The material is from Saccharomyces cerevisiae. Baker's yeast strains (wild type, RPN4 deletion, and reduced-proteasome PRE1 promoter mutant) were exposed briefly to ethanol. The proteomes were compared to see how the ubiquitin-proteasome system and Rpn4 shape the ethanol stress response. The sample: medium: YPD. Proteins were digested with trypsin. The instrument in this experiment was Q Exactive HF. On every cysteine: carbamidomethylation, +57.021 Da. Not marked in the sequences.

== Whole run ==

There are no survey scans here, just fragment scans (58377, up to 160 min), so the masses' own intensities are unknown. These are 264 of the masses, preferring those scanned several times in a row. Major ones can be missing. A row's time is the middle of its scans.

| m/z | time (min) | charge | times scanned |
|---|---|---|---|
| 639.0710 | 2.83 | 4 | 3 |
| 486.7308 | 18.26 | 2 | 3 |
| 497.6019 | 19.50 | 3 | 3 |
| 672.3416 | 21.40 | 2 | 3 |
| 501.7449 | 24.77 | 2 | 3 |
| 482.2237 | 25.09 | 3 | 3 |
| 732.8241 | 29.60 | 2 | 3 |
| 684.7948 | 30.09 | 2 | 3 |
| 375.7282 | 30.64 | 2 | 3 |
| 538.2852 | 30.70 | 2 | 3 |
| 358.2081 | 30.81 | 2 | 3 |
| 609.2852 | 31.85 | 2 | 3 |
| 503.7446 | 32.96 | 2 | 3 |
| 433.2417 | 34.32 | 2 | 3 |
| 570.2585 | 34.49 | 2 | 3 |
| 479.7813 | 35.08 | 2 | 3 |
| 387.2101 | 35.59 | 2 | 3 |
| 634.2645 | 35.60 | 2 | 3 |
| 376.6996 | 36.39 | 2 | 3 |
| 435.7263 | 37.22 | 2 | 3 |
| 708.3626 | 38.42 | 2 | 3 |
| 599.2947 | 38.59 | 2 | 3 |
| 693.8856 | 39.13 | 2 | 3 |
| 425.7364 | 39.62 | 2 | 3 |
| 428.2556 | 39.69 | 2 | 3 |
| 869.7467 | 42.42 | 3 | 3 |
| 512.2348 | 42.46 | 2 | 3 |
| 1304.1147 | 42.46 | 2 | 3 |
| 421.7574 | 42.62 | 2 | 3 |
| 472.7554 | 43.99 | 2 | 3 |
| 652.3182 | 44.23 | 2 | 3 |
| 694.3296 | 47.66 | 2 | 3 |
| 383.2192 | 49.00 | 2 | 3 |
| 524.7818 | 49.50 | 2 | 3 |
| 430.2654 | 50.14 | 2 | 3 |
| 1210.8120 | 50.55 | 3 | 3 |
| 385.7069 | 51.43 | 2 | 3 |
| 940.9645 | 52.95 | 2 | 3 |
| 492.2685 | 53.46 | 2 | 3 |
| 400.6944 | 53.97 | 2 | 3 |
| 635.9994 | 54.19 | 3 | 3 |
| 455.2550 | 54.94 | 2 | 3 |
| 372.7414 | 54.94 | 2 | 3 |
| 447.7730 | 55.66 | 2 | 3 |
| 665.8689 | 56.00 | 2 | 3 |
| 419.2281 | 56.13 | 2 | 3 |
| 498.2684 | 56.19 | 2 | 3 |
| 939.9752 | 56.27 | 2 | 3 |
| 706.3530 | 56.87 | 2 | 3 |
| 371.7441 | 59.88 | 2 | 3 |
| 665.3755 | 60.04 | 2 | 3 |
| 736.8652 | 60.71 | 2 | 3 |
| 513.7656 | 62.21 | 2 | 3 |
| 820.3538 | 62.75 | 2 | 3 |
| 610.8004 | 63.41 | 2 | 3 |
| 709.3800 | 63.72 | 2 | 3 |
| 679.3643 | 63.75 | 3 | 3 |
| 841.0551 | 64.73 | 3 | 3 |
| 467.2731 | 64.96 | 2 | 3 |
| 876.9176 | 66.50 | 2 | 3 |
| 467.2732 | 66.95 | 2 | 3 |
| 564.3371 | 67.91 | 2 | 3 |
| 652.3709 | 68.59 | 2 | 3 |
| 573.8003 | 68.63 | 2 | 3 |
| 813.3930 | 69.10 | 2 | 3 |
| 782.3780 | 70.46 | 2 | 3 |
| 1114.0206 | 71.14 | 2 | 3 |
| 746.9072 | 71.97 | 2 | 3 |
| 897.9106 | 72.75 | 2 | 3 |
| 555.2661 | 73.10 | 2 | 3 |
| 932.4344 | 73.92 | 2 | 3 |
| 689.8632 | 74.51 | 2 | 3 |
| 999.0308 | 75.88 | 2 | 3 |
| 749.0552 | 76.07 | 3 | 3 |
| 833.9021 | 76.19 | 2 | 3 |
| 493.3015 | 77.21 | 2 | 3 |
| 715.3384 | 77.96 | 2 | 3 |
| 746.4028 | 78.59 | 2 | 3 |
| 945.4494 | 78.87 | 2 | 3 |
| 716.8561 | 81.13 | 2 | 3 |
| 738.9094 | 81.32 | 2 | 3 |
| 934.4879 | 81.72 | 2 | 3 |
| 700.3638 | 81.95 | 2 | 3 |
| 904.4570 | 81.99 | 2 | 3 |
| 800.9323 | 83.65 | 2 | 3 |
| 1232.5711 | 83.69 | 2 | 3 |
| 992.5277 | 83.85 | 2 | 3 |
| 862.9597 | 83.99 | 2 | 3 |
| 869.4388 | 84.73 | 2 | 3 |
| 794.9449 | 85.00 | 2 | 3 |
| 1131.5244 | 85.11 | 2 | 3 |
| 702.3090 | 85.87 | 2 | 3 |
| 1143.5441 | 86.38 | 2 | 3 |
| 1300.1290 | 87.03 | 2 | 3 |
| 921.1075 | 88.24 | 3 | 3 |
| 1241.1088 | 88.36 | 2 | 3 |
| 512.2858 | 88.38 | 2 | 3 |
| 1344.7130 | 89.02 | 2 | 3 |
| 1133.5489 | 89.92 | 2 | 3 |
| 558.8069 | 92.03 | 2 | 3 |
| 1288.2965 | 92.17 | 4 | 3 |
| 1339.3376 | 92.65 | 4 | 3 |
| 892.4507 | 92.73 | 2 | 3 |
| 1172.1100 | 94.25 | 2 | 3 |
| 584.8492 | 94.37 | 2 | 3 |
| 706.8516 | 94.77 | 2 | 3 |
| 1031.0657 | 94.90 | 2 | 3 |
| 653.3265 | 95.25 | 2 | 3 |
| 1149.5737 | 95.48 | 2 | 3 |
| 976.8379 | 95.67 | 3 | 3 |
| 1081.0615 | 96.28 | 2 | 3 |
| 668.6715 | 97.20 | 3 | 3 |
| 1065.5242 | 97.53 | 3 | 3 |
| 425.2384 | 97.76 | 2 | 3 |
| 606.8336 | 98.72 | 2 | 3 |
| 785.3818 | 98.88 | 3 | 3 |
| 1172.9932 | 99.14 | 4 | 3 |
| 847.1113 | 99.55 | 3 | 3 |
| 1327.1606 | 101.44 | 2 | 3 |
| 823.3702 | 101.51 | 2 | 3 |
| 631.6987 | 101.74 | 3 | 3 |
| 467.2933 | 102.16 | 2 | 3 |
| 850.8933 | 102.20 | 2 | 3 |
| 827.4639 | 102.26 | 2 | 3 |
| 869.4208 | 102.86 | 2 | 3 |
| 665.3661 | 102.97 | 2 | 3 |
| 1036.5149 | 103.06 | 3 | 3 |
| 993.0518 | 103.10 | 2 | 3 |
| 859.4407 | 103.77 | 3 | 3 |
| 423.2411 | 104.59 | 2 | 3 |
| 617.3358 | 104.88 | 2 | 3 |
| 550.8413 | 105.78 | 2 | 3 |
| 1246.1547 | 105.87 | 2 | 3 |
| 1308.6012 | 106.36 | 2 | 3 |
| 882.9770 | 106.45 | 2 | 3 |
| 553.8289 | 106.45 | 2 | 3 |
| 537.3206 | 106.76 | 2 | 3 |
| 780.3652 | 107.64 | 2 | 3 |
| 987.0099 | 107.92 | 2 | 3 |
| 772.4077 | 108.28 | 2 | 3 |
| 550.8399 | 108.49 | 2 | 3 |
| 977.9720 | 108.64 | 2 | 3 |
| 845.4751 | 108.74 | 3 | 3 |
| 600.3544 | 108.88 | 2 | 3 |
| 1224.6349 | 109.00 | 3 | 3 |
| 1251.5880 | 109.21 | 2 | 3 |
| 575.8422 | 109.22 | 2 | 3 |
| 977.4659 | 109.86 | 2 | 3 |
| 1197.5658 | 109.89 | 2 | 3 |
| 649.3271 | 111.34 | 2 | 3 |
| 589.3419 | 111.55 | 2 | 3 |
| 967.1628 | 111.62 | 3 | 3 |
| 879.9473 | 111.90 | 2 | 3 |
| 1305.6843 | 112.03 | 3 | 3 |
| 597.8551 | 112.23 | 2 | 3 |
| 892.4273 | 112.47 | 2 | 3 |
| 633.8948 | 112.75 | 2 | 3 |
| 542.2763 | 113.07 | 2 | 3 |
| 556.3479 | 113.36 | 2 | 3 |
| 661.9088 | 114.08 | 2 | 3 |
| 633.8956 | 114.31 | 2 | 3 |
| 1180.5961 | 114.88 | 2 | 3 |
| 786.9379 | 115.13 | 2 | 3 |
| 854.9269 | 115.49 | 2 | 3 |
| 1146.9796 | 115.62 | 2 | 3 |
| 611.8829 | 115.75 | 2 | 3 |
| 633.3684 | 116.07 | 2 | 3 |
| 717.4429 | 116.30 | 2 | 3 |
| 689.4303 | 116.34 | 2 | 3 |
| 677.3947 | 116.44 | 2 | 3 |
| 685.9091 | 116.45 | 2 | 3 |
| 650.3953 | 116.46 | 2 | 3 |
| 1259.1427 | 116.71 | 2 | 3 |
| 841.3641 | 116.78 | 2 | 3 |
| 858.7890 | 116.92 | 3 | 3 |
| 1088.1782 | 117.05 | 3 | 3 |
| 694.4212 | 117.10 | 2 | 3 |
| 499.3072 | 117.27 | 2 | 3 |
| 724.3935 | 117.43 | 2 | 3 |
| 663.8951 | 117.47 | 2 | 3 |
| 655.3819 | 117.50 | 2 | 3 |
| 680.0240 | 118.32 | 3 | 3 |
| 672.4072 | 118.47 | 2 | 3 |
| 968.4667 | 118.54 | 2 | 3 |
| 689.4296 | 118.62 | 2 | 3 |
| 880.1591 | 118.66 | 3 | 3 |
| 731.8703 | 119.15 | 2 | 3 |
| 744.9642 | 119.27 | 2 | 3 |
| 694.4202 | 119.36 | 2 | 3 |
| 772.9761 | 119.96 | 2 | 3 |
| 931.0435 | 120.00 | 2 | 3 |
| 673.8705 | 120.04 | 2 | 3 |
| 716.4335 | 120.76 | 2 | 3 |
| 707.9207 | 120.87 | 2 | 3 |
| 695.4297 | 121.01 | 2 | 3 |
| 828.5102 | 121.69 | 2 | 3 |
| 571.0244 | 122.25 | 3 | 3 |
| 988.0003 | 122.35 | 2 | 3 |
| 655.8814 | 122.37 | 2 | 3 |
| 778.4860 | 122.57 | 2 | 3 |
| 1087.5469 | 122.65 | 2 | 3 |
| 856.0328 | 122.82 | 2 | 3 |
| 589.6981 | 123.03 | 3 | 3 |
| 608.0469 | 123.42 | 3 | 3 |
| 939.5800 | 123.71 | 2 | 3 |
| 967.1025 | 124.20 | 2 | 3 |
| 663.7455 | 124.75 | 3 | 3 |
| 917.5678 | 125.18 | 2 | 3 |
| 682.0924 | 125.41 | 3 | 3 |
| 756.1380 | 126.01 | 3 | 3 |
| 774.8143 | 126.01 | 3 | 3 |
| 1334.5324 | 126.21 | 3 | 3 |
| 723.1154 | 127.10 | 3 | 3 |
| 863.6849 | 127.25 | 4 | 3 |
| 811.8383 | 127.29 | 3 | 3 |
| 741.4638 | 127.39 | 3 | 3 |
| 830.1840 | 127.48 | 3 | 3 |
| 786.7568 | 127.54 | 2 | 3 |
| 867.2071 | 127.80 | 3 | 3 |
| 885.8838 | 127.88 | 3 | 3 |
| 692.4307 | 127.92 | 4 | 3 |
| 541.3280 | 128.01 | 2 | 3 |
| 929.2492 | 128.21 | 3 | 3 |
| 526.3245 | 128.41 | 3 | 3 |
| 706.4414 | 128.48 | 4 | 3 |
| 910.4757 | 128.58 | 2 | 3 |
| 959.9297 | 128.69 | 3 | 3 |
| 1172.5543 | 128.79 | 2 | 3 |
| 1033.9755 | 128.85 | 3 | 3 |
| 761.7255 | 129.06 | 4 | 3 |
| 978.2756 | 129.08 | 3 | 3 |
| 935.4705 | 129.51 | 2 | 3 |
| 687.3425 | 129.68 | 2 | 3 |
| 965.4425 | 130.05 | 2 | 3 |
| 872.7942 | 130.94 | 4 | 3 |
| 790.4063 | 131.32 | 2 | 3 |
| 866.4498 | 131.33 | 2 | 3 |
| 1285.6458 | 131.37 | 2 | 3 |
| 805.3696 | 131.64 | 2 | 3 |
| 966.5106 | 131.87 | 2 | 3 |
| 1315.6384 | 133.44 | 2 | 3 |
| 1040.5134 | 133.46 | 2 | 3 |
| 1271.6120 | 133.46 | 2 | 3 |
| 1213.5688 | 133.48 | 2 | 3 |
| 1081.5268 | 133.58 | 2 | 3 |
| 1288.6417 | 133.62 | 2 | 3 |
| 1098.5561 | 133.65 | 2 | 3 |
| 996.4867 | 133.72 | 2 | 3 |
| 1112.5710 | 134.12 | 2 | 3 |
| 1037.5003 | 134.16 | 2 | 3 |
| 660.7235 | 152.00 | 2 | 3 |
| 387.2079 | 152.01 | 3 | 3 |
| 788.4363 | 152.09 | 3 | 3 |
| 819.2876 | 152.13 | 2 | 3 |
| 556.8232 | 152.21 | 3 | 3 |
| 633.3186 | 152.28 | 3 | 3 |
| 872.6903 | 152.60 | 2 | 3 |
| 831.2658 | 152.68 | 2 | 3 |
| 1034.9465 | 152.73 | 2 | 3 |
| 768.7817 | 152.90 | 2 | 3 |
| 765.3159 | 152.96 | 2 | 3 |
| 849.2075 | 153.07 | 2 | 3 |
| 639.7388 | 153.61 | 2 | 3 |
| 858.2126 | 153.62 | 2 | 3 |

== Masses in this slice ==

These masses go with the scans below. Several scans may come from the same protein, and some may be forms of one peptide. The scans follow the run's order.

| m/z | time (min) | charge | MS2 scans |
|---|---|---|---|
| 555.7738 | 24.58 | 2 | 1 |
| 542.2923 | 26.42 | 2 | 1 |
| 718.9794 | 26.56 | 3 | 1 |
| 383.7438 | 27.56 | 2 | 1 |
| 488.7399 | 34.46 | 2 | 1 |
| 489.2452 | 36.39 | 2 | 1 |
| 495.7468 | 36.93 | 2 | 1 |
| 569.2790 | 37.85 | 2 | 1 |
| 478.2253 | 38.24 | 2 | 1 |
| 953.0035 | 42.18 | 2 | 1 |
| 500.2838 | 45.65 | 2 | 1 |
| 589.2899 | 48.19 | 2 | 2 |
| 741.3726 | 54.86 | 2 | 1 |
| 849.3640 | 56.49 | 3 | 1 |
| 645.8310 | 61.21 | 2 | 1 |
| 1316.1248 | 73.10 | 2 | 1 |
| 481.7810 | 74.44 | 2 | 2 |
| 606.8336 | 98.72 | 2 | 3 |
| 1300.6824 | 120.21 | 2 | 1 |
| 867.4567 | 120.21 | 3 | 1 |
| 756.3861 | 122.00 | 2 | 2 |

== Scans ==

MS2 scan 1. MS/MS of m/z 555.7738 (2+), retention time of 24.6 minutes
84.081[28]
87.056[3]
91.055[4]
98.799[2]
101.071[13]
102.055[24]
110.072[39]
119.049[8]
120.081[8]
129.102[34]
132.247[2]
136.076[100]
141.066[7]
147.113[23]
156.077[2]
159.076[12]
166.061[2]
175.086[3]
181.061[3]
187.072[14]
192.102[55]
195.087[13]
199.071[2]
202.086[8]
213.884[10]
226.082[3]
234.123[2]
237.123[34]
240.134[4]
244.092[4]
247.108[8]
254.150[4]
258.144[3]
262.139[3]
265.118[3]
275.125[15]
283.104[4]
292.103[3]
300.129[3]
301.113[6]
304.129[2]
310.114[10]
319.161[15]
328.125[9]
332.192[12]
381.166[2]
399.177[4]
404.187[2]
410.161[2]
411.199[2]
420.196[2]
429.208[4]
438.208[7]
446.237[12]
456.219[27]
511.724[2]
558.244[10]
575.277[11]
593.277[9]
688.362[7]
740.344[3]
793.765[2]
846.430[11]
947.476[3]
Fragment ions: 84.08: imm. K-NH3 | 87.06: imm. N | 101.07: imm. Q | 102.06: imm. E | 129.10: y1-H2O+ | 136.08: imm. Y | 147.11: y1+ | 237.12: a2+ | 247.11: b2-H2O+ | 258.14: y2-NH3+ | 265.12: b2+ | 283.10: int ENG-H2O | 300.13: int NGQ | 301.11: int ENG | 304.13: b3-H2O+ | 332.19: y3+ | 429.21: y4-NH3+ | 446.24: y4+ | 575.28: y5+ | 688.36: y6+ | 846.43: y8+ | 947.48: y9+
Interpretation: YTGTLENGQK
Probability: 0.99
Source protein: FK506-binding protein 1 (FPR1, P20081)

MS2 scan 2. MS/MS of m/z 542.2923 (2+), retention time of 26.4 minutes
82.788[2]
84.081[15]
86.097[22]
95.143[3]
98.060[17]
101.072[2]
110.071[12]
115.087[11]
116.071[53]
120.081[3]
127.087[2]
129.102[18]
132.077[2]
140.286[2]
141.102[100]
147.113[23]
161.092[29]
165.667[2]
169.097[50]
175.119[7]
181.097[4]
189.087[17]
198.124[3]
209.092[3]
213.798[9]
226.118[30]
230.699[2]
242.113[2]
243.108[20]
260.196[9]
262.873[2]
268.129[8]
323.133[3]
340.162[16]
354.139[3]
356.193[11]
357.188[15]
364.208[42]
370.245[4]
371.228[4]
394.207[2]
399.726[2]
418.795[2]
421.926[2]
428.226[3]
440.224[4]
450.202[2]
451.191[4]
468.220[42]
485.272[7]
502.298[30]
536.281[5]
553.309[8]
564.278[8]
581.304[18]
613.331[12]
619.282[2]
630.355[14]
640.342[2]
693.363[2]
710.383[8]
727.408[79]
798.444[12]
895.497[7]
Fragment ions: 84.08: imm. K-NH3 | 86.10: imm. L/I | 101.07: imm. Q | 129.10: y1-H2O+ | 147.11: y1+ | 161.09: a2+ | 189.09: b2+ | 260.20: y2+ | 268.13: b3-H2O+ | 340.16: int PQN | 356.19: int NQI | 364.21: y6++ | 370.25: y3-H2O+ | 371.23: y3-NH3+ | 394.21: int PAPQ | 399.73: y7++ | 468.22: int PQNQ | 485.27: y4-NH3+ | 502.30: y4+ | 564.28: b6-H2O+ | 581.30: int PQNQI | 613.33: y5-NH3+ | 630.36: y5+ | 710.38: y6-NH3+ | 727.41: y6+ | 798.44: y7+ | 895.50: y8+
Interpretation: STPAPQNQIK
Probability: 0.99
Source protein: Vesicle-associated membrane protein-associated protein SCS2 (SCS2, P40075)

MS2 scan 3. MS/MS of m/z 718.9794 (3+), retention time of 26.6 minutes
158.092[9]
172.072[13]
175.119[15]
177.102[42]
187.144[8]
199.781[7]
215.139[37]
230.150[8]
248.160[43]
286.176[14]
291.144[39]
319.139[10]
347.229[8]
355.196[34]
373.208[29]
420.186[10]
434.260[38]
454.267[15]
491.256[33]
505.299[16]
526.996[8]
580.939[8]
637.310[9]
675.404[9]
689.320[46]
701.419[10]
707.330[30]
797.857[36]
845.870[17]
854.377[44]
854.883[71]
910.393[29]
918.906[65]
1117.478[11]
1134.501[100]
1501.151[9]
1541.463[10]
Fragment ions: 158.09: y1-NH3+ | 172.07: b3+ | 175.12: y1+ | 291.14: a4+ | 319.14: b4+ | 491.26: y4+ | 689.32: y13++ | 707.33: y6+ | 845.87: y16-NH3++ | 854.38: y16++ | 854.88: y16++ iso1 | 910.39: y17-NH3++ | 918.91: y17++ | 1117.48: y11-NH3+ | 1134.50: y11+
Interpretation: GGGFENSESRPGSGESETNTR
Probability: 0.90
Source protein: Replication factor A protein 2 (RFA2, P26754)

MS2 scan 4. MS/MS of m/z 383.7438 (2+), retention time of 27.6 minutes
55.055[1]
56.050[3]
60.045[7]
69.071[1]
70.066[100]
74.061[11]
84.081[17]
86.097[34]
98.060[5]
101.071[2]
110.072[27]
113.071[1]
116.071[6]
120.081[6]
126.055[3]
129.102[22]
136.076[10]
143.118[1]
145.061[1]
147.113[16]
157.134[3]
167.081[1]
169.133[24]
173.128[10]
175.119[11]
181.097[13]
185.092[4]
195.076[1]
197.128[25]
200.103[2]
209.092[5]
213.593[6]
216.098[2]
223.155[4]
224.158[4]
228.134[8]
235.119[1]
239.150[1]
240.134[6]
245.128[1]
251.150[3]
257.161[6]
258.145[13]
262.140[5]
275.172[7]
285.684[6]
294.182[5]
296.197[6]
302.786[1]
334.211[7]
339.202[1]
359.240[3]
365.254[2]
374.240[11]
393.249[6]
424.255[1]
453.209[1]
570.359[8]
Fragment ions: 70.07: imm. P | 84.08: imm. K-NH3 | 101.07: imm. Q | 129.10: y1-H2O+ | 147.11: y1+ | 169.13: a2+ | 197.13: b2+ | 228.13: int VQ | 257.16: y2-H2O+ | 258.15: y2-NH3+ | 275.17: y2+ | 285.68: y5++ | 294.18: b3+ | 296.20: int PVV | 334.21: y6++ | 365.25: a4+ | 374.24: y3+ | 393.25: b4+ | 424.26: int PVVQ | 570.36: y5+
Interpretation: VPPVVQK
Probability: 0.99
Source protein: Vesicle-associated membrane protein-associated protein SCS2 (SCS2, P40075)

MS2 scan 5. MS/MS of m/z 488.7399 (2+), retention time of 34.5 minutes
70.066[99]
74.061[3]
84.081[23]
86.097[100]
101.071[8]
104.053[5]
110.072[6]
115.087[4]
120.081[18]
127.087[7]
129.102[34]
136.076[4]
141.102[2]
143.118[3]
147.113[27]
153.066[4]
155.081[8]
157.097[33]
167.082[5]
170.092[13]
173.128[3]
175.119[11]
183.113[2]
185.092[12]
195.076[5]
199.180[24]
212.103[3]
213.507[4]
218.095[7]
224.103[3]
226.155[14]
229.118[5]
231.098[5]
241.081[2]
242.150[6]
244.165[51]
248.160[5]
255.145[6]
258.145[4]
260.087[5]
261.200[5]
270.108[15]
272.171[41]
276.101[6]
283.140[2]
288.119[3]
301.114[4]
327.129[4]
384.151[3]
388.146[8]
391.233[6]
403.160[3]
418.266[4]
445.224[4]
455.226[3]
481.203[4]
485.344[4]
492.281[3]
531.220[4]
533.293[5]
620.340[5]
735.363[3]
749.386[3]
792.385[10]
Fragment ions: 70.07: imm. P | 74.06: imm. T | 84.08: imm. K-NH3 | 120.08: imm. F | 129.10: y1-H2O+ | 147.11: y1+ | 157.10: a2+ | 167.08: b2-H2O+ | 185.09: b2+ | 224.10: b3-H2O+ | 226.16: y2-H2O+ | 244.17: y2+ | 270.11: int PGD | 301.11: int GDGA | 327.13: int PGDG | 391.23: y3+ | 445.22: y9++ | 492.28: y4+ | 620.34: y6+ | 735.36: y7+ | 792.39: y8+
Interpretation: SPGDGATFPK
Probability: 0.99
Source protein: FK506-binding protein 1 (FPR1, P20081)

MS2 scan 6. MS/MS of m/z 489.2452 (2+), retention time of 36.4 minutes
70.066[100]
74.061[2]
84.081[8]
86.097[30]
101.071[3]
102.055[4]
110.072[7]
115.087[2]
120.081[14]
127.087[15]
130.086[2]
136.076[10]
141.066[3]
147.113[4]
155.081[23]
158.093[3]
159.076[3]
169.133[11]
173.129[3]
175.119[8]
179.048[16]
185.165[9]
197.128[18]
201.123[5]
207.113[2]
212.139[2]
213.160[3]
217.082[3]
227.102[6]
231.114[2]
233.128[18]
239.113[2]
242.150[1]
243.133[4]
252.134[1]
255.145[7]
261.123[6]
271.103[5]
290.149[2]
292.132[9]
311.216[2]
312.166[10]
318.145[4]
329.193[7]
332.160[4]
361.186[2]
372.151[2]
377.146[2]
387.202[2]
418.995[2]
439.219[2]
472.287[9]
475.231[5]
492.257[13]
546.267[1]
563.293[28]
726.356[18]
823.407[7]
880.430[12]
Fragment ions: 70.07: imm. P | 127.09: a2+ | 136.08: imm. Y | 155.08: b2+ | 158.09: y1-NH3+ | 175.12: y1+ | 233.13: int PY-CO | 252.13: b3+ | 255.15: y2-NH3+ | 261.12: int PY | 312.17: y3-NH3+ | 318.15: int GPY | 329.19: y3+ | 332.16: int PYA | 475.23: y4-NH3+ | 492.26: y4+ | 546.27: y5-NH3+ | 563.29: y5+ | 726.36: y6+ | 823.41: y7+ | 880.43: y8+
Interpretation: PGPYAYGPR
Probability: 0.99
Source protein: FK506-binding protein 1 (FPR1, P20081)

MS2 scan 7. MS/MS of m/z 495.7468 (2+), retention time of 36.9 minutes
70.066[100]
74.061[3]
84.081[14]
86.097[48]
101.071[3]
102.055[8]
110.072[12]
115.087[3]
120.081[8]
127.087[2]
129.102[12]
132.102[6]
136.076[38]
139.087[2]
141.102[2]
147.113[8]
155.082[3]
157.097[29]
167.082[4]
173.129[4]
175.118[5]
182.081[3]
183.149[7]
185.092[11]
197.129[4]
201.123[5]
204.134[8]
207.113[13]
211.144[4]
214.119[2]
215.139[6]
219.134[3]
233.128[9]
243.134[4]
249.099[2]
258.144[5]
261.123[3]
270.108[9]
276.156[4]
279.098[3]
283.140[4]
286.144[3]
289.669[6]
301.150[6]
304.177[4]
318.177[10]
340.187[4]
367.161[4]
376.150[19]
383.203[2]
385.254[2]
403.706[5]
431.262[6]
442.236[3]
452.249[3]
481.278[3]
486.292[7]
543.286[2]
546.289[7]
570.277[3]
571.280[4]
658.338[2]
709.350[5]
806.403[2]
Fragment ions: 70.07: imm. P | 84.08: imm. K-NH3 | 86.10: imm. L/I | 129.10: y1-H2O+ | 136.08: imm. Y | 147.11: y1+ | 157.10: a2+ | 167.08: b2-H2O+ | 185.09: b2+ | 204.13: y2+ | 233.13: int PY-CO | 261.12: int PY | 279.10: int YD | 301.15: y3-NH3+ | 318.18: y3+ | 376.15: int PYD | 403.71: y7++ | 431.26: y4+ | 546.29: y5+ | 709.35: y6+ | 806.40: y7+
Interpretation: PSPYDLNGK
Probability: 0.99
Source protein: Vesicle-associated membrane protein-associated protein SCS2 (SCS2, P40075)

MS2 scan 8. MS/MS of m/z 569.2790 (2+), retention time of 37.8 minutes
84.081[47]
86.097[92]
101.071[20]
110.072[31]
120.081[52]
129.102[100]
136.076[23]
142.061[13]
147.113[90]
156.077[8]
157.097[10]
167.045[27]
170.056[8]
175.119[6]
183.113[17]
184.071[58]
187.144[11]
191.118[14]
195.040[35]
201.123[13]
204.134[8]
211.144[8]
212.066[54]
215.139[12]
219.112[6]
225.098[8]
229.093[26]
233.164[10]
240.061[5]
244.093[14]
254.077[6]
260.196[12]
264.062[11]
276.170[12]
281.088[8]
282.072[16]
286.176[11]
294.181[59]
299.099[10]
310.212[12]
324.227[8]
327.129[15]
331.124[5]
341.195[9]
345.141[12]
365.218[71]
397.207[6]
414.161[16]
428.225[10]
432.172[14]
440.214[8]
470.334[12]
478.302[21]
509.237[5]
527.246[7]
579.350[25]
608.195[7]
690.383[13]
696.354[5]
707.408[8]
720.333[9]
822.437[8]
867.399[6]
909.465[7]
Fragment ions: 84.08: imm. K-NH3 | 86.10: imm. L/I | 101.07: imm. Q | 120.08: imm. F | 129.10: y1-H2O+ | 147.11: y1+ | 187.14: int TI-CO | 191.12: int AF-CO | 212.07: b2-NH3+ | 215.14: int TI | 219.11: int AF | 229.09: b2+ | 244.09: int DQ | 276.17: y2-H2O+ | 286.18: int TIA | 294.18: y2+ | 299.10: b3-NH3+ | 327.13: int DQT-H2O | 331.12: int SDQ | 345.14: int DQT | 365.22: y3+ | 432.17: int SDQT | 478.30: y4+ | 579.35: y5+ | 690.38: y6-NH3+ | 707.41: y6+ | 822.44: y7+ | 909.47: y8+
Interpretation: NNSDQTIAFK
Probability: 0.99
Source protein: Vesicle-associated membrane protein-associated protein SCS2 (SCS2, P40075)

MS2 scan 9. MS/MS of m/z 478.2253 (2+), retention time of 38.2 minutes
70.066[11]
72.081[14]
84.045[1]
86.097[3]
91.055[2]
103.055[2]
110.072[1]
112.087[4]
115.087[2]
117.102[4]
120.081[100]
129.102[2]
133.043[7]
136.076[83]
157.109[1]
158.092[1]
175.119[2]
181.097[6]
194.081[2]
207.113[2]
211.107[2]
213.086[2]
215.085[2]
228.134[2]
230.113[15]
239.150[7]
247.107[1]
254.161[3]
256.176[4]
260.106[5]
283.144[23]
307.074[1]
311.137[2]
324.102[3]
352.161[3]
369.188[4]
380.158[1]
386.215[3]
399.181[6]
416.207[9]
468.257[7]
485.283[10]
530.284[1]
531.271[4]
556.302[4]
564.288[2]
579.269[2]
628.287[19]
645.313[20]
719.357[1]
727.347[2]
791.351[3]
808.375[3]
Fragment ions: 70.07: imm. P | 72.08: imm. V | 112.09: imm. R-NH3 | 120.08: imm. F | 133.04: imm. C(cam) | 136.08: imm. Y | 213.09: y2-NH3+ | 230.11: y2+ | 254.16: int RP | 256.18: int VR | 260.11: int CV | 283.14: a2+ | 311.14: b2+ | 324.10: int YC | 369.19: y3-NH3+ | 386.22: y3+ | 416.21: int CVR | 468.26: y4-NH3+ | 485.28: y4+ | 579.27: int YCVR | 628.29: y5-NH3+ | 645.31: y5+ | 791.35: y6-NH3+ | 808.38: y6+
Interpretation: FYCVRPN
Probability: 0.99
Source protein: Vesicle-associated membrane protein-associated protein SCS2 (SCS2, P40075)

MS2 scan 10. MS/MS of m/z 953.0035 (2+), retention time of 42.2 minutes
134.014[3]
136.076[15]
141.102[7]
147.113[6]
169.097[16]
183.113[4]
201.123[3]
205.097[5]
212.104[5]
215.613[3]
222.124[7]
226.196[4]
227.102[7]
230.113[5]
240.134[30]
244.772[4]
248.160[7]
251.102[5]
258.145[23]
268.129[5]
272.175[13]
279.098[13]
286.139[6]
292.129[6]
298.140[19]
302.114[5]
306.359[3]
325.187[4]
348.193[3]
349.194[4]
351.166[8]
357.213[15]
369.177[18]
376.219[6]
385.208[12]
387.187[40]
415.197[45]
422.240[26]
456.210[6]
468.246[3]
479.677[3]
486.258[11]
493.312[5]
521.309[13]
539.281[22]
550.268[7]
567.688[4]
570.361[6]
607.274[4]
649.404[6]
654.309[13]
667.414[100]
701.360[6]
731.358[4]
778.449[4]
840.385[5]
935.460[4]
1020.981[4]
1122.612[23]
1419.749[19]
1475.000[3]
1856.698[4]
Fragment ions: 141.10: int PA-CO | 147.11: y1+ | 169.10: int PA | 212.10: int TQ-H2O | 227.10: int EP | 230.11: int TQ | 240.13: b2-H2O+ | 258.15: b2+ | 298.14: int PAE | 325.19: int PVQ | 357.21: y3-NH3+ | 369.18: b3-H2O+ | 387.19: b3+ | 422.24: int QPPV | 456.21: int PETQ | 468.25: b4-H2O+ | 486.26: b4+ | 521.31: int PPVQV | 570.36: y5+ | 667.41: y6+ | 778.45: y7-NH3+ | 1122.61: y10+ | 1419.75: y13+
Interpretation: EKEVPAEPETQPPVQVK
Probability: 0.90
Source protein: Vesicle-associated membrane protein-associated protein SCS2 (SCS2, P40075)

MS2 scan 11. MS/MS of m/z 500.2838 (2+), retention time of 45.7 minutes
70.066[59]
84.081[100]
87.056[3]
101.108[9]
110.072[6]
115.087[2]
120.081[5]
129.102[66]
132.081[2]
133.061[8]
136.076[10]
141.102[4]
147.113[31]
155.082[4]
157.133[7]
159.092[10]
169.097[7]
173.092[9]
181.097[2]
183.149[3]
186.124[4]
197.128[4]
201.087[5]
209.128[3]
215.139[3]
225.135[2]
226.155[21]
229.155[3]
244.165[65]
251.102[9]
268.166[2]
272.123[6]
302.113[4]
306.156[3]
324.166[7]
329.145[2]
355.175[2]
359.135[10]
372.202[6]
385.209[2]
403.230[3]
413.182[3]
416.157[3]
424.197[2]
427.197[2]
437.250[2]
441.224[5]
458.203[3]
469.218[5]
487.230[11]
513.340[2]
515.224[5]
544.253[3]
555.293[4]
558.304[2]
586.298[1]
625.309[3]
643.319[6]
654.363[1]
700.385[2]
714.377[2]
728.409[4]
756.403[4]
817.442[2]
Fragment ions: 70.07: imm. P | 84.08: imm. K-NH3 | 101.11: a1+ | 129.10: y1-H2O+ | 147.11: y1+ | 159.09: imm. W | 169.10: b2-NH3+ | 186.12: b2+ | 226.16: y2-H2O+ | 244.17: y2+ | 268.17: int GIP | 272.12: int DVG | 355.18: b3-NH3+ | 359.14: int GWD | 372.20: b3+ | 385.21: int DVGI | 458.20: int GWDV | 469.22: b4-H2O+ | 487.23: b4+ | 513.34: y5+ | 558.30: a5+ | 586.30: b5+ | 625.31: b6-H2O+ | 643.32: b6+ | 728.41: a7+ | 756.40: b7+
Interpretation: KGWDVGIPK
Probability: 0.99
Source protein: FK506-binding protein 1 (FPR1, P20081)

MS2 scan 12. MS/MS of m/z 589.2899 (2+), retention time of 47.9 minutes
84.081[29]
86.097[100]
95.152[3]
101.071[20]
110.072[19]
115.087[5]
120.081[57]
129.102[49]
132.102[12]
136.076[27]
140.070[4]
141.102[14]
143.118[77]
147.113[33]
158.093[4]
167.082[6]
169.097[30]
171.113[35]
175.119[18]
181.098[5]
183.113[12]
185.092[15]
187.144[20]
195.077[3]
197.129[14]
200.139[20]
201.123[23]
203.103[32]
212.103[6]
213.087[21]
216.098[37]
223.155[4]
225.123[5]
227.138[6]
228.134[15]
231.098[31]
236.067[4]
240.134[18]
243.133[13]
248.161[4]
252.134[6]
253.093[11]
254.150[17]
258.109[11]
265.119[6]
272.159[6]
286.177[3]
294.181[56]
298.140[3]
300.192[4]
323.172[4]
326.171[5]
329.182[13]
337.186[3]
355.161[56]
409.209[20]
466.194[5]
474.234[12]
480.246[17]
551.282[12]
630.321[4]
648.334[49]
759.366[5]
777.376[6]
Fragment ions: 84.08: imm. K-NH3 | 86.10: imm. L/I | 120.08: imm. F | 129.10: y1-H2O+ | 141.10: int PA-CO | 143.12: a2+ | 147.11: y1+ | 169.10: int PA | 171.11: b2+ | 203.10: int TE-CO | 213.09: int TE-H2O | 231.10: int TE | 240.13: int PAA | 254.15: b3-H2O+ | 258.11: int AAD | 272.16: b3+ | 294.18: y2+ | 298.14: int EPA | 355.16: int PAAD | 409.21: y3+ | 480.25: y4+ | 551.28: y5+ | 630.32: y6-H2O+ | 648.33: y6+ | 759.37: y7-H2O+ | 777.38: y7+
Interpretation: GLTEEPAADFK
Probability: 0.99
Source protein: Vesicle-associated membrane protein-associated protein SCS2 (SCS2, P40075)

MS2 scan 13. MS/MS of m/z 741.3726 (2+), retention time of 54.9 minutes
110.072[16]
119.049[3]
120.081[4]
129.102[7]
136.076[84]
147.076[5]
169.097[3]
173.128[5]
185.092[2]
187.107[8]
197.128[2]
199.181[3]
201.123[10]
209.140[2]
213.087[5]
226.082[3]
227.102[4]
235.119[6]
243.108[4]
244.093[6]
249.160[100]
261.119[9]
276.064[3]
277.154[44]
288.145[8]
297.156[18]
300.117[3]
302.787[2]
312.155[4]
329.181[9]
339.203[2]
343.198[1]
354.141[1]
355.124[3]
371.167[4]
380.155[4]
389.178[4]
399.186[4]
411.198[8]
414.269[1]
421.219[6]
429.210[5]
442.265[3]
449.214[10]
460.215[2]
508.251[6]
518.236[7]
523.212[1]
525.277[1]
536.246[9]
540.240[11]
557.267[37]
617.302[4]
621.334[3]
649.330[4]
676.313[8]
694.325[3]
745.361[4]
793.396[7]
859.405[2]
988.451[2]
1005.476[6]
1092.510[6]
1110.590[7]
Fragment ions: 110.07: imm. H | 136.08: imm. Y | 147.08: y1+ | 169.10: int PA | 173.13: int IS-CO | 185.09: int SP | 201.12: int IS | 213.09: int PD | 235.12: int HP | 243.11: y2-H2O+ | 244.09: y2-NH3+ | 249.16: a2+ | 261.12: y2+ | 277.15: b2+ | 297.16: int PAQ | 300.12: int SPD | 312.16: int PDV | 371.17: y3-H2O+ | 389.18: y3+ | 399.19: int SPDV | 411.20: int PAQN | 449.21: int PDVH | 460.22: y4+ | 540.24: y5-NH3+ | 557.27: y5+ | 617.30: int PDVHPA | 694.33: y6+ | 793.40: y7+ | 988.45: y9-NH3+ | 1005.48: y9+ | 1092.51: y10+
Interpretation: YLISPDVHPAQNQ
Probability: 0.99
Source protein: Vesicle-associated membrane protein-associated protein SCS2 (SCS2, P40075)

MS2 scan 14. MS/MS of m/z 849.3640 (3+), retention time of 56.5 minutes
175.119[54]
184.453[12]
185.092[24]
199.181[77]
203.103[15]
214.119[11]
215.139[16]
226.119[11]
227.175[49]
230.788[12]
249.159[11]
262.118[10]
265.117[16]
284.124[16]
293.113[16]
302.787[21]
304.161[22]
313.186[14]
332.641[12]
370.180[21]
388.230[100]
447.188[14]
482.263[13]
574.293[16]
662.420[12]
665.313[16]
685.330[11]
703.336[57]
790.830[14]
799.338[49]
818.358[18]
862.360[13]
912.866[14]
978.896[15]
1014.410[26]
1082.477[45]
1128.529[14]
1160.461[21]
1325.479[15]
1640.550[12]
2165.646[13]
Fragment ions: 175.12: y1+ | 199.18: a2+ | 214.12: int VN | 227.18: b2+ | 265.12: int TY | 293.11: int YE | 388.23: y3+ | 574.29: y5+ | 685.33: y6-H2O+ | 703.34: y6+ | 790.83: y13-NH3++ | 799.34: y13++ | 818.36: y7+ | 912.87: y15-NH3++ | 978.90: y16++ | 1014.41: y17++ | 1082.48: y9+ | 1160.46: y19++
Interpretation: LLYEADEDERDDTYDEADVNR
Probability: 0.99
Source protein: RQC trigger complex subunit CUE3 (CUE3, P53137)

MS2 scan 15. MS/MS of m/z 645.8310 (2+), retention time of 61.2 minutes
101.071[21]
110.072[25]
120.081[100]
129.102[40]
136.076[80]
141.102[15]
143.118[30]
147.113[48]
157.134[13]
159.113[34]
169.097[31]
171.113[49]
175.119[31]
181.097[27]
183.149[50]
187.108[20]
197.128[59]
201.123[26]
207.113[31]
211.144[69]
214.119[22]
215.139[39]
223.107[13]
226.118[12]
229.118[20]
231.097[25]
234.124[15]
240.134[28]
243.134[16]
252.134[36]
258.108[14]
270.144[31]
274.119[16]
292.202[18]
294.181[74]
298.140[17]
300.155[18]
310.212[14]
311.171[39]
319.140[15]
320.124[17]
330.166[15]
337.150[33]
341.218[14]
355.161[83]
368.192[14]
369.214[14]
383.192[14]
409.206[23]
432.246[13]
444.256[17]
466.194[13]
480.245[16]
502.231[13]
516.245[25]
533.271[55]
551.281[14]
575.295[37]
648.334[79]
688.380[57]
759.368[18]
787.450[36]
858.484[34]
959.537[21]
Compared with scan 12, the neutral mass is about 113.08 Da heavier. Shared peaks include scan 12's y1+, y2+, y3+, y4+, y5+ and y6+.
Fragment ions: 120.08: imm. F | 129.10: y1-H2O+ | 143.12: a2+ | 147.11: y1+ | 171.11: b2+ | 240.13: int PAA | 258.11: int AAD | 294.18: y2+ | 298.14: int EPA | 355.16: int PAAD | 409.21: y3+ | 480.25: y4+ | 502.23: int PAADF | 533.27: y5-H2O+ | 551.28: y5+ | 648.33: y6+ | 759.37: y7-H2O+
Interpretation: LGLTEEPAADFK
Probability: 0.99
Source protein: Vesicle-associated membrane protein-associated protein SCS2 (SCS2, P40075)

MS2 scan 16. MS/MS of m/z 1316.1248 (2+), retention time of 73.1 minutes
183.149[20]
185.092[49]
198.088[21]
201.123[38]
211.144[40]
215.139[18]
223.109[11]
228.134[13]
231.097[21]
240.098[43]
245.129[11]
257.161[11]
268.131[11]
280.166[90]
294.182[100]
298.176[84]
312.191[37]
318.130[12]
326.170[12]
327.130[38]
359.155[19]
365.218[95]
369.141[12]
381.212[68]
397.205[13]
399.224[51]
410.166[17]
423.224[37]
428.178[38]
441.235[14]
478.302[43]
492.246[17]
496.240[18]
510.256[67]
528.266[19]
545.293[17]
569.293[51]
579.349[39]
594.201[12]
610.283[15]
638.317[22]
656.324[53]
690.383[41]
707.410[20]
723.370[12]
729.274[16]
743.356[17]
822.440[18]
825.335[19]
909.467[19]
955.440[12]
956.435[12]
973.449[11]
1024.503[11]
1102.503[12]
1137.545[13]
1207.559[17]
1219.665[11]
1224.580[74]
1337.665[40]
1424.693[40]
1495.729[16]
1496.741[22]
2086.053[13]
Against scan 8, the neutral mass is about 1493.69 Da heavier. Recurring here: that scan's y2+, y3+, y4+, y5+, y6+, y7+ and y8+.
Fragment ions: 183.15: int PL-CO | 185.09: b2+ | 201.12: int SI | 211.14: int PL | 215.14: int LT | 231.10: int TE | 280.17: b3-H2O+ | 294.18: y2+ | 298.18: b3+ | 312.19: int PLT | 318.13: int STE | 359.16: int TEQ | 365.22: y3+ | 381.21: b4-H2O+ | 399.22: b4+ | 441.24: int PLTE | 478.30: y4+ | 510.26: b5-H2O+ | 528.27: b5+ | 569.29: int PLTEQ | 579.35: y5+ | 638.32: b6-H2O+ | 656.32: b6+ | 690.38: y6-NH3+ | 707.41: y6+ | 743.36: b7+ | 822.44: y7+ | 909.47: y8+ | 955.44: b9-H2O+ | 956.44: b9-H2O+ iso1 | 973.45: b9+ | 1137.55: y10+ | 1207.56: b11+ | 1224.58: y11+ | 1337.67: y12+ | 1424.69: y13+ | 1495.73: y14+ | 1496.74: y14+ iso1
Interpretation: SPLTEQSTEYASISNNSDQTIAFK
Probability: 0.99
Source protein: Vesicle-associated membrane protein-associated protein SCS2 (SCS2, P40075)

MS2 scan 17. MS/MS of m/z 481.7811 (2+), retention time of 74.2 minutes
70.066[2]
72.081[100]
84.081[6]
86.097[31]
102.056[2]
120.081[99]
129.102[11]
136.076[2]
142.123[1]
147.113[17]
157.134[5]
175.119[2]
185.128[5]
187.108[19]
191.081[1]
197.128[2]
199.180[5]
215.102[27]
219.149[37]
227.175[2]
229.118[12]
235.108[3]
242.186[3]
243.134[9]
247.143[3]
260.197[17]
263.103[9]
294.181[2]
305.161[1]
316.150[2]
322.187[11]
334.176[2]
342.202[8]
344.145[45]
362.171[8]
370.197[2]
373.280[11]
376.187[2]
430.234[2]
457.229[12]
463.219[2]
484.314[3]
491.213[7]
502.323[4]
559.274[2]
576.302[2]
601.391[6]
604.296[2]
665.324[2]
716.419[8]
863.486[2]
Fragment ions: 72.08: imm. V | 84.08: imm. K-NH3 | 86.10: imm. L/I | 102.06: imm. E | 120.08: imm. F | 129.10: y1-H2O+ | 147.11: y1+ | 187.11: int DV-CO | 199.18: int LL-CO | 215.10: int DV | 219.15: a2+ | 227.18: int LL | 229.12: int VE | 235.11: int FD-CO | 242.19: y2-H2O+ | 243.13: int EL | 247.14: b2+ | 260.20: y2+ | 263.10: int FD | 334.18: a3+ | 342.20: int VEL | 344.15: int DVE | 362.17: b3+ | 373.28: y3+ | 457.23: int DVEL | 484.31: y4-H2O+ | 491.21: int FDVE | 502.32: y4+ | 601.39: y5+ | 716.42: y6+ | 863.49: y7+
Interpretation: VFDVELLK
Probability: 0.99
Source protein: FK506-binding protein 1 (FPR1, P20081)

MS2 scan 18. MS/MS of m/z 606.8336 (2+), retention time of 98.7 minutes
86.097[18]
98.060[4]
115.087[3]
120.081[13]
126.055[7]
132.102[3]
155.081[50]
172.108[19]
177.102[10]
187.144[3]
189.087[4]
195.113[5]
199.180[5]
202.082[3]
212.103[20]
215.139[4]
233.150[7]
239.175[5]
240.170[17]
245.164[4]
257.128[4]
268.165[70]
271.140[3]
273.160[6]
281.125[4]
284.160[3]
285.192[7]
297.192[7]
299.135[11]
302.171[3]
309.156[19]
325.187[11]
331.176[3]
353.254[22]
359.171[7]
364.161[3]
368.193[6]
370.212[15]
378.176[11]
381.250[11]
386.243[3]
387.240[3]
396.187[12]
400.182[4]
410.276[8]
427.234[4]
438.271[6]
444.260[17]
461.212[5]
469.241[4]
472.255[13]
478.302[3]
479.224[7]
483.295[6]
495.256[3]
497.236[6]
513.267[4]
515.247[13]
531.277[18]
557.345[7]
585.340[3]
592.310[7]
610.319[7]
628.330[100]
Fragment ions: 86.10: imm. L/I | 120.08: imm. F | 132.10: y1+ | 177.10: a2+ | 215.14: y2-H2O+ | 233.15: y2+ | 268.17: int PGL | 281.13: int PNS-H2O | 299.14: int PNS | 302.17: y3-H2O+ | 309.16: int PPN | 331.18: a4+ | 359.17: b4+ | 381.25: int PGLI | 396.19: int PPNS | 400.18: int PNST | 444.26: a5+ | 472.26: b5+ | 478.30: int PGLIP | 497.24: int PPNST | 513.27: y5-H2O+ | 531.28: y5+ | 557.35: a6+ | 585.34: b6+ | 610.32: y6-H2O+ | 628.33: y6+
Interpretation: GFPGLIPPNSTL
Probability: 0.99
Source protein: FK506-binding protein 1 (FPR1, P20081)

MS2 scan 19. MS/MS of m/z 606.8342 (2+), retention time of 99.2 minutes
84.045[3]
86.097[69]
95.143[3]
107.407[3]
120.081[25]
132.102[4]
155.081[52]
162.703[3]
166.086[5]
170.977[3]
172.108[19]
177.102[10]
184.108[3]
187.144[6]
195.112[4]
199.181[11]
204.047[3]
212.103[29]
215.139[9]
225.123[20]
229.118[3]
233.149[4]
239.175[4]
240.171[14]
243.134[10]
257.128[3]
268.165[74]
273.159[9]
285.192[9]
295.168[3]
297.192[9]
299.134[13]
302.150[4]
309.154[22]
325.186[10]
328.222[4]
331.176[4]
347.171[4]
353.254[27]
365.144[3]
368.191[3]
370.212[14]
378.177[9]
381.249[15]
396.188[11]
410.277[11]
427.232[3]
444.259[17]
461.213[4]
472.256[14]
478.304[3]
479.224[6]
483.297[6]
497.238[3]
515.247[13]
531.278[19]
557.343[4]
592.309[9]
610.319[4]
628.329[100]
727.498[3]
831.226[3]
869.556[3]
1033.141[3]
The same precursor as scan 18. The peaks in common include that scan's b5+, y1+, y2+, y5+ and y6+.
Fragment ions: 86.10: imm. L/I | 120.08: imm. F | 132.10: y1+ | 177.10: a2+ | 215.14: y2-H2O+ | 233.15: y2+ | 268.17: int PGL | 299.13: int PNS | 302.15: b3+ | 309.15: int PPN | 381.25: int PGLI | 396.19: int PPNS | 444.26: a5+ | 472.26: b5+ | 478.30: int PGLIP | 497.24: int PPNST | 531.28: y5+ | 610.32: y6-H2O+ | 628.33: y6+
Interpretation: GFPGLIPPNSTL
Probability: 0.99
Source protein: FK506-binding protein 1 (FPR1, P20081)

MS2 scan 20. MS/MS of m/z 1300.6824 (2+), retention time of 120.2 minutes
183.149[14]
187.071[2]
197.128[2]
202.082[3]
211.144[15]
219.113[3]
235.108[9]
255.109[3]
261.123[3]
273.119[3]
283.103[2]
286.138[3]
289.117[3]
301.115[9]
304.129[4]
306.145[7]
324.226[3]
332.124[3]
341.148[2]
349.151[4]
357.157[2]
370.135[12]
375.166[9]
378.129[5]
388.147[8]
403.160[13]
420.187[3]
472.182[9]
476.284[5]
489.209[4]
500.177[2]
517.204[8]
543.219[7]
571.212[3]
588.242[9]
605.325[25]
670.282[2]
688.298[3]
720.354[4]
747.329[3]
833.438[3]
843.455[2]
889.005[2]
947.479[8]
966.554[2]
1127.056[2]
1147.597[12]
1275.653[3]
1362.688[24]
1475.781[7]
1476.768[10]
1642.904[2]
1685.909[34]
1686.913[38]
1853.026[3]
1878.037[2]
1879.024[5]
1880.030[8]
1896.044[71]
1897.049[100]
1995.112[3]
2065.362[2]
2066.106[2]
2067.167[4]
Fragment ions: 183.15: int PI-CO | 187.07: b2+ | 197.13: int VP | 202.08: int NS | 211.14: int PI | 219.11: int FA | 235.11: int SF | 273.12: a3+ | 283.10: b3-H2O+ | 301.12: b3+ | 306.15: int SFA | 324.23: int IPL | 349.15: int NSF | 370.14: b4-H2O+ | 388.15: b4+ | 420.19: int ANSF | 476.28: y4+ | 517.20: b5-H2O+ | 588.24: b6-H2O+ | 605.33: y5+ | 688.30: b7-NH3+ | 720.35: y6+ | 833.44: y7+ | 843.46: y15++ | 947.48: y8+ | 1147.60: y10+ | 1275.65: y11+ | 1362.69: y12+ | 1475.78: y13+ | 1685.91: y15+ | 1686.91: y15+ iso1 | 1878.04: y17-H2O+ | 1879.02: y17-NH3+ | 1880.03: y17-NH3+ iso1 | 1896.04: y17+ | 1897.05: y17+ iso1 | 1995.11: y18+
Interpretation: DANSFAVPIPLISQSLNLDETTVR
Probability: 0.99
Source protein: Replication factor A protein 2 (RFA2, P26754)

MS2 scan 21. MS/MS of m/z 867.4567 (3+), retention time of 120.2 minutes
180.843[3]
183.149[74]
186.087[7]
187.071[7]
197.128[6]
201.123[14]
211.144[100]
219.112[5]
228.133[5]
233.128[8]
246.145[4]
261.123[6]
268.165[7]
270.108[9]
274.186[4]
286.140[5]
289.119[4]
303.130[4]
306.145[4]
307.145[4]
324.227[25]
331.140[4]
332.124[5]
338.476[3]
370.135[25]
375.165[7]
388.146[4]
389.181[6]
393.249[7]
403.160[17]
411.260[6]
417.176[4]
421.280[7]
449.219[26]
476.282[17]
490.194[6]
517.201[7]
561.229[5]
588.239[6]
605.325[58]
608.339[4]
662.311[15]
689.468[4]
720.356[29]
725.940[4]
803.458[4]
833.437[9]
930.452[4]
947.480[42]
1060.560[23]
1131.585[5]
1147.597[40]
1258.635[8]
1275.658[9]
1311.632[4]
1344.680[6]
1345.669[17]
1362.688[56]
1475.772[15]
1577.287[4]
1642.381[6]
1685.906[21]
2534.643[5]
The same neutral mass as scan 20, in a different charge state and at about the same time. Recurring here: scan 20's y6+, y7+, y8+, y10+, y11+, y12+, y13+ and y15+.
Fragment ions: 183.15: int PI-CO | 186.09: int AN | 187.07: b2+ | 197.13: int VP | 201.12: int IS | 211.14: int PI | 219.11: int FA | 228.13: int LN | 268.17: int AVP | 274.19: y2+ | 303.13: int SQS | 306.15: int SFA | 324.23: int IPL | 370.14: b4-H2O+ | 388.15: b4+ | 411.26: int PLIS | 421.28: int PIPL | 476.28: y4+ | 517.20: b5-H2O+ | 588.24: b6-H2O+ | 605.33: y5+ | 720.36: y6+ | 833.44: y7+ | 930.45: y8-NH3+ | 947.48: y8+ | 1060.56: y9+ | 1147.60: y10+ | 1258.64: y11-NH3+ | 1275.66: y11+ | 1344.68: y12-H2O+ | 1345.67: y12-NH3+ | 1362.69: y12+ | 1475.77: y13+ | 1685.91: y15+
Interpretation: DANSFAVPIPLISQSLNLDETTVR
Probability: 0.99
Source protein: Replication factor A protein 2 (RFA2, P26754)

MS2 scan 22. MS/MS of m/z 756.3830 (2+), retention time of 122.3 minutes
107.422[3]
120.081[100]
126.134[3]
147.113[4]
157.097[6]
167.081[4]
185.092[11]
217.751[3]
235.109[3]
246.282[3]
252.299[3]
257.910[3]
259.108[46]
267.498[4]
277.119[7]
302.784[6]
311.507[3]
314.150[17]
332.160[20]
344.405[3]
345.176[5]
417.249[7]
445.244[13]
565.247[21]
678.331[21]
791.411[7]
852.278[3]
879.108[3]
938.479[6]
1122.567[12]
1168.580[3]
Fragment ions: 120.08: imm. F | 147.11: y1+ | 157.10: int PS-CO | 167.08: int PS-H2O | 185.09: int PS | 235.11: int SF | 259.11: b2-H2O+ | 277.12: b2+ | 314.15: int PSF-H2O | 332.16: int PSF | 345.18: y3-H2O+ | 445.24: int FLPS | 565.25: y5+ | 678.33: y6+ | 791.41: y7+ | 938.48: y8+ | 1122.57: y10+
Interpretation: [+42.0106]-SFLPSFILSDESK
Probability: 0.99
Source protein: Mitochondrial import receptor subunit TOM7 (TOM7, P53507)

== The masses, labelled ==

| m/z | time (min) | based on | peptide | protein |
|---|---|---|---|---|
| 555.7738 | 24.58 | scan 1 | YTGTLENGQK | FPR1 |
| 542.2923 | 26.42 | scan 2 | STPAPQNQIK | SCS2 |
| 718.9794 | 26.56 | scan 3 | GGGFENSESRPGSGESETNTR | RFA2 |
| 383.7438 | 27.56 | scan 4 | VPPVVQK | SCS2 |
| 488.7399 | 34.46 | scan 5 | SPGDGATFPK | FPR1 |
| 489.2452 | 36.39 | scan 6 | PGPYAYGPR | FPR1 |
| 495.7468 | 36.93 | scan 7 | PSPYDLNGK | SCS2 |
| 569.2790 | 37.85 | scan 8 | NNSDQTIAFK | SCS2 |
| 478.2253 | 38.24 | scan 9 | FYCVRPN | SCS2 |
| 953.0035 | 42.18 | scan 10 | EKEVPAEPETQPPVQVK | SCS2 |
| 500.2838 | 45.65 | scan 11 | KGWDVGIPK | FPR1 |
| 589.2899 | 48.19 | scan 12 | GLTEEPAADFK | SCS2 |
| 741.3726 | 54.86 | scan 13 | YLISPDVHPAQNQ | SCS2 |
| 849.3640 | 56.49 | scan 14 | LLYEADEDERDDTYDEADVNR | CUE3 |
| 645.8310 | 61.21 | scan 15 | LGLTEEPAADFK | SCS2 |
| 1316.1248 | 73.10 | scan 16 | SPLTEQSTEYASISNNSDQTIAFK | SCS2 |
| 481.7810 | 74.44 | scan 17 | VFDVELLK | FPR1 |
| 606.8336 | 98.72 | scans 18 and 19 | GFPGLIPPNSTL | FPR1 |
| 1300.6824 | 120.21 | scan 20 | DANSFAVPIPLISQSLNLDETTVR | RFA2 |
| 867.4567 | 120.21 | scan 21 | DANSFAVPIPLISQSLNLDETTVR | RFA2 |
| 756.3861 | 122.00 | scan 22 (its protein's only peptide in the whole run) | [+42.0106]-SFLPSFILSDESK | TOM7 (rests on one peptide) |

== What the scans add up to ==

- Scans 1, 5, 6, 11, 17, 18 and 19: 6 peptides of FK506-binding protein 1 (FPR1, P20081). These scans cover residues 15-24, 33-42, 64-72 and 84-112 of its 114 residues.
- Scans 2, 4, 7, 8, 9, 10, 12, 13, 15 and 16: 10 peptides of Vesicle-associated membrane protein-associated protein SCS2 (SCS2, P40075). These scans cover residues 15-38, 46-52, 69-80, 91-99, 125-137, 164-180, 184-190 and 203-212 of its 244 residues.
- Scans 3, 20 and 21: 2 peptides of Replication factor A protein 2 (RFA2, P26754). These scans cover residues 15-35 and 226-249 of its 273 residues.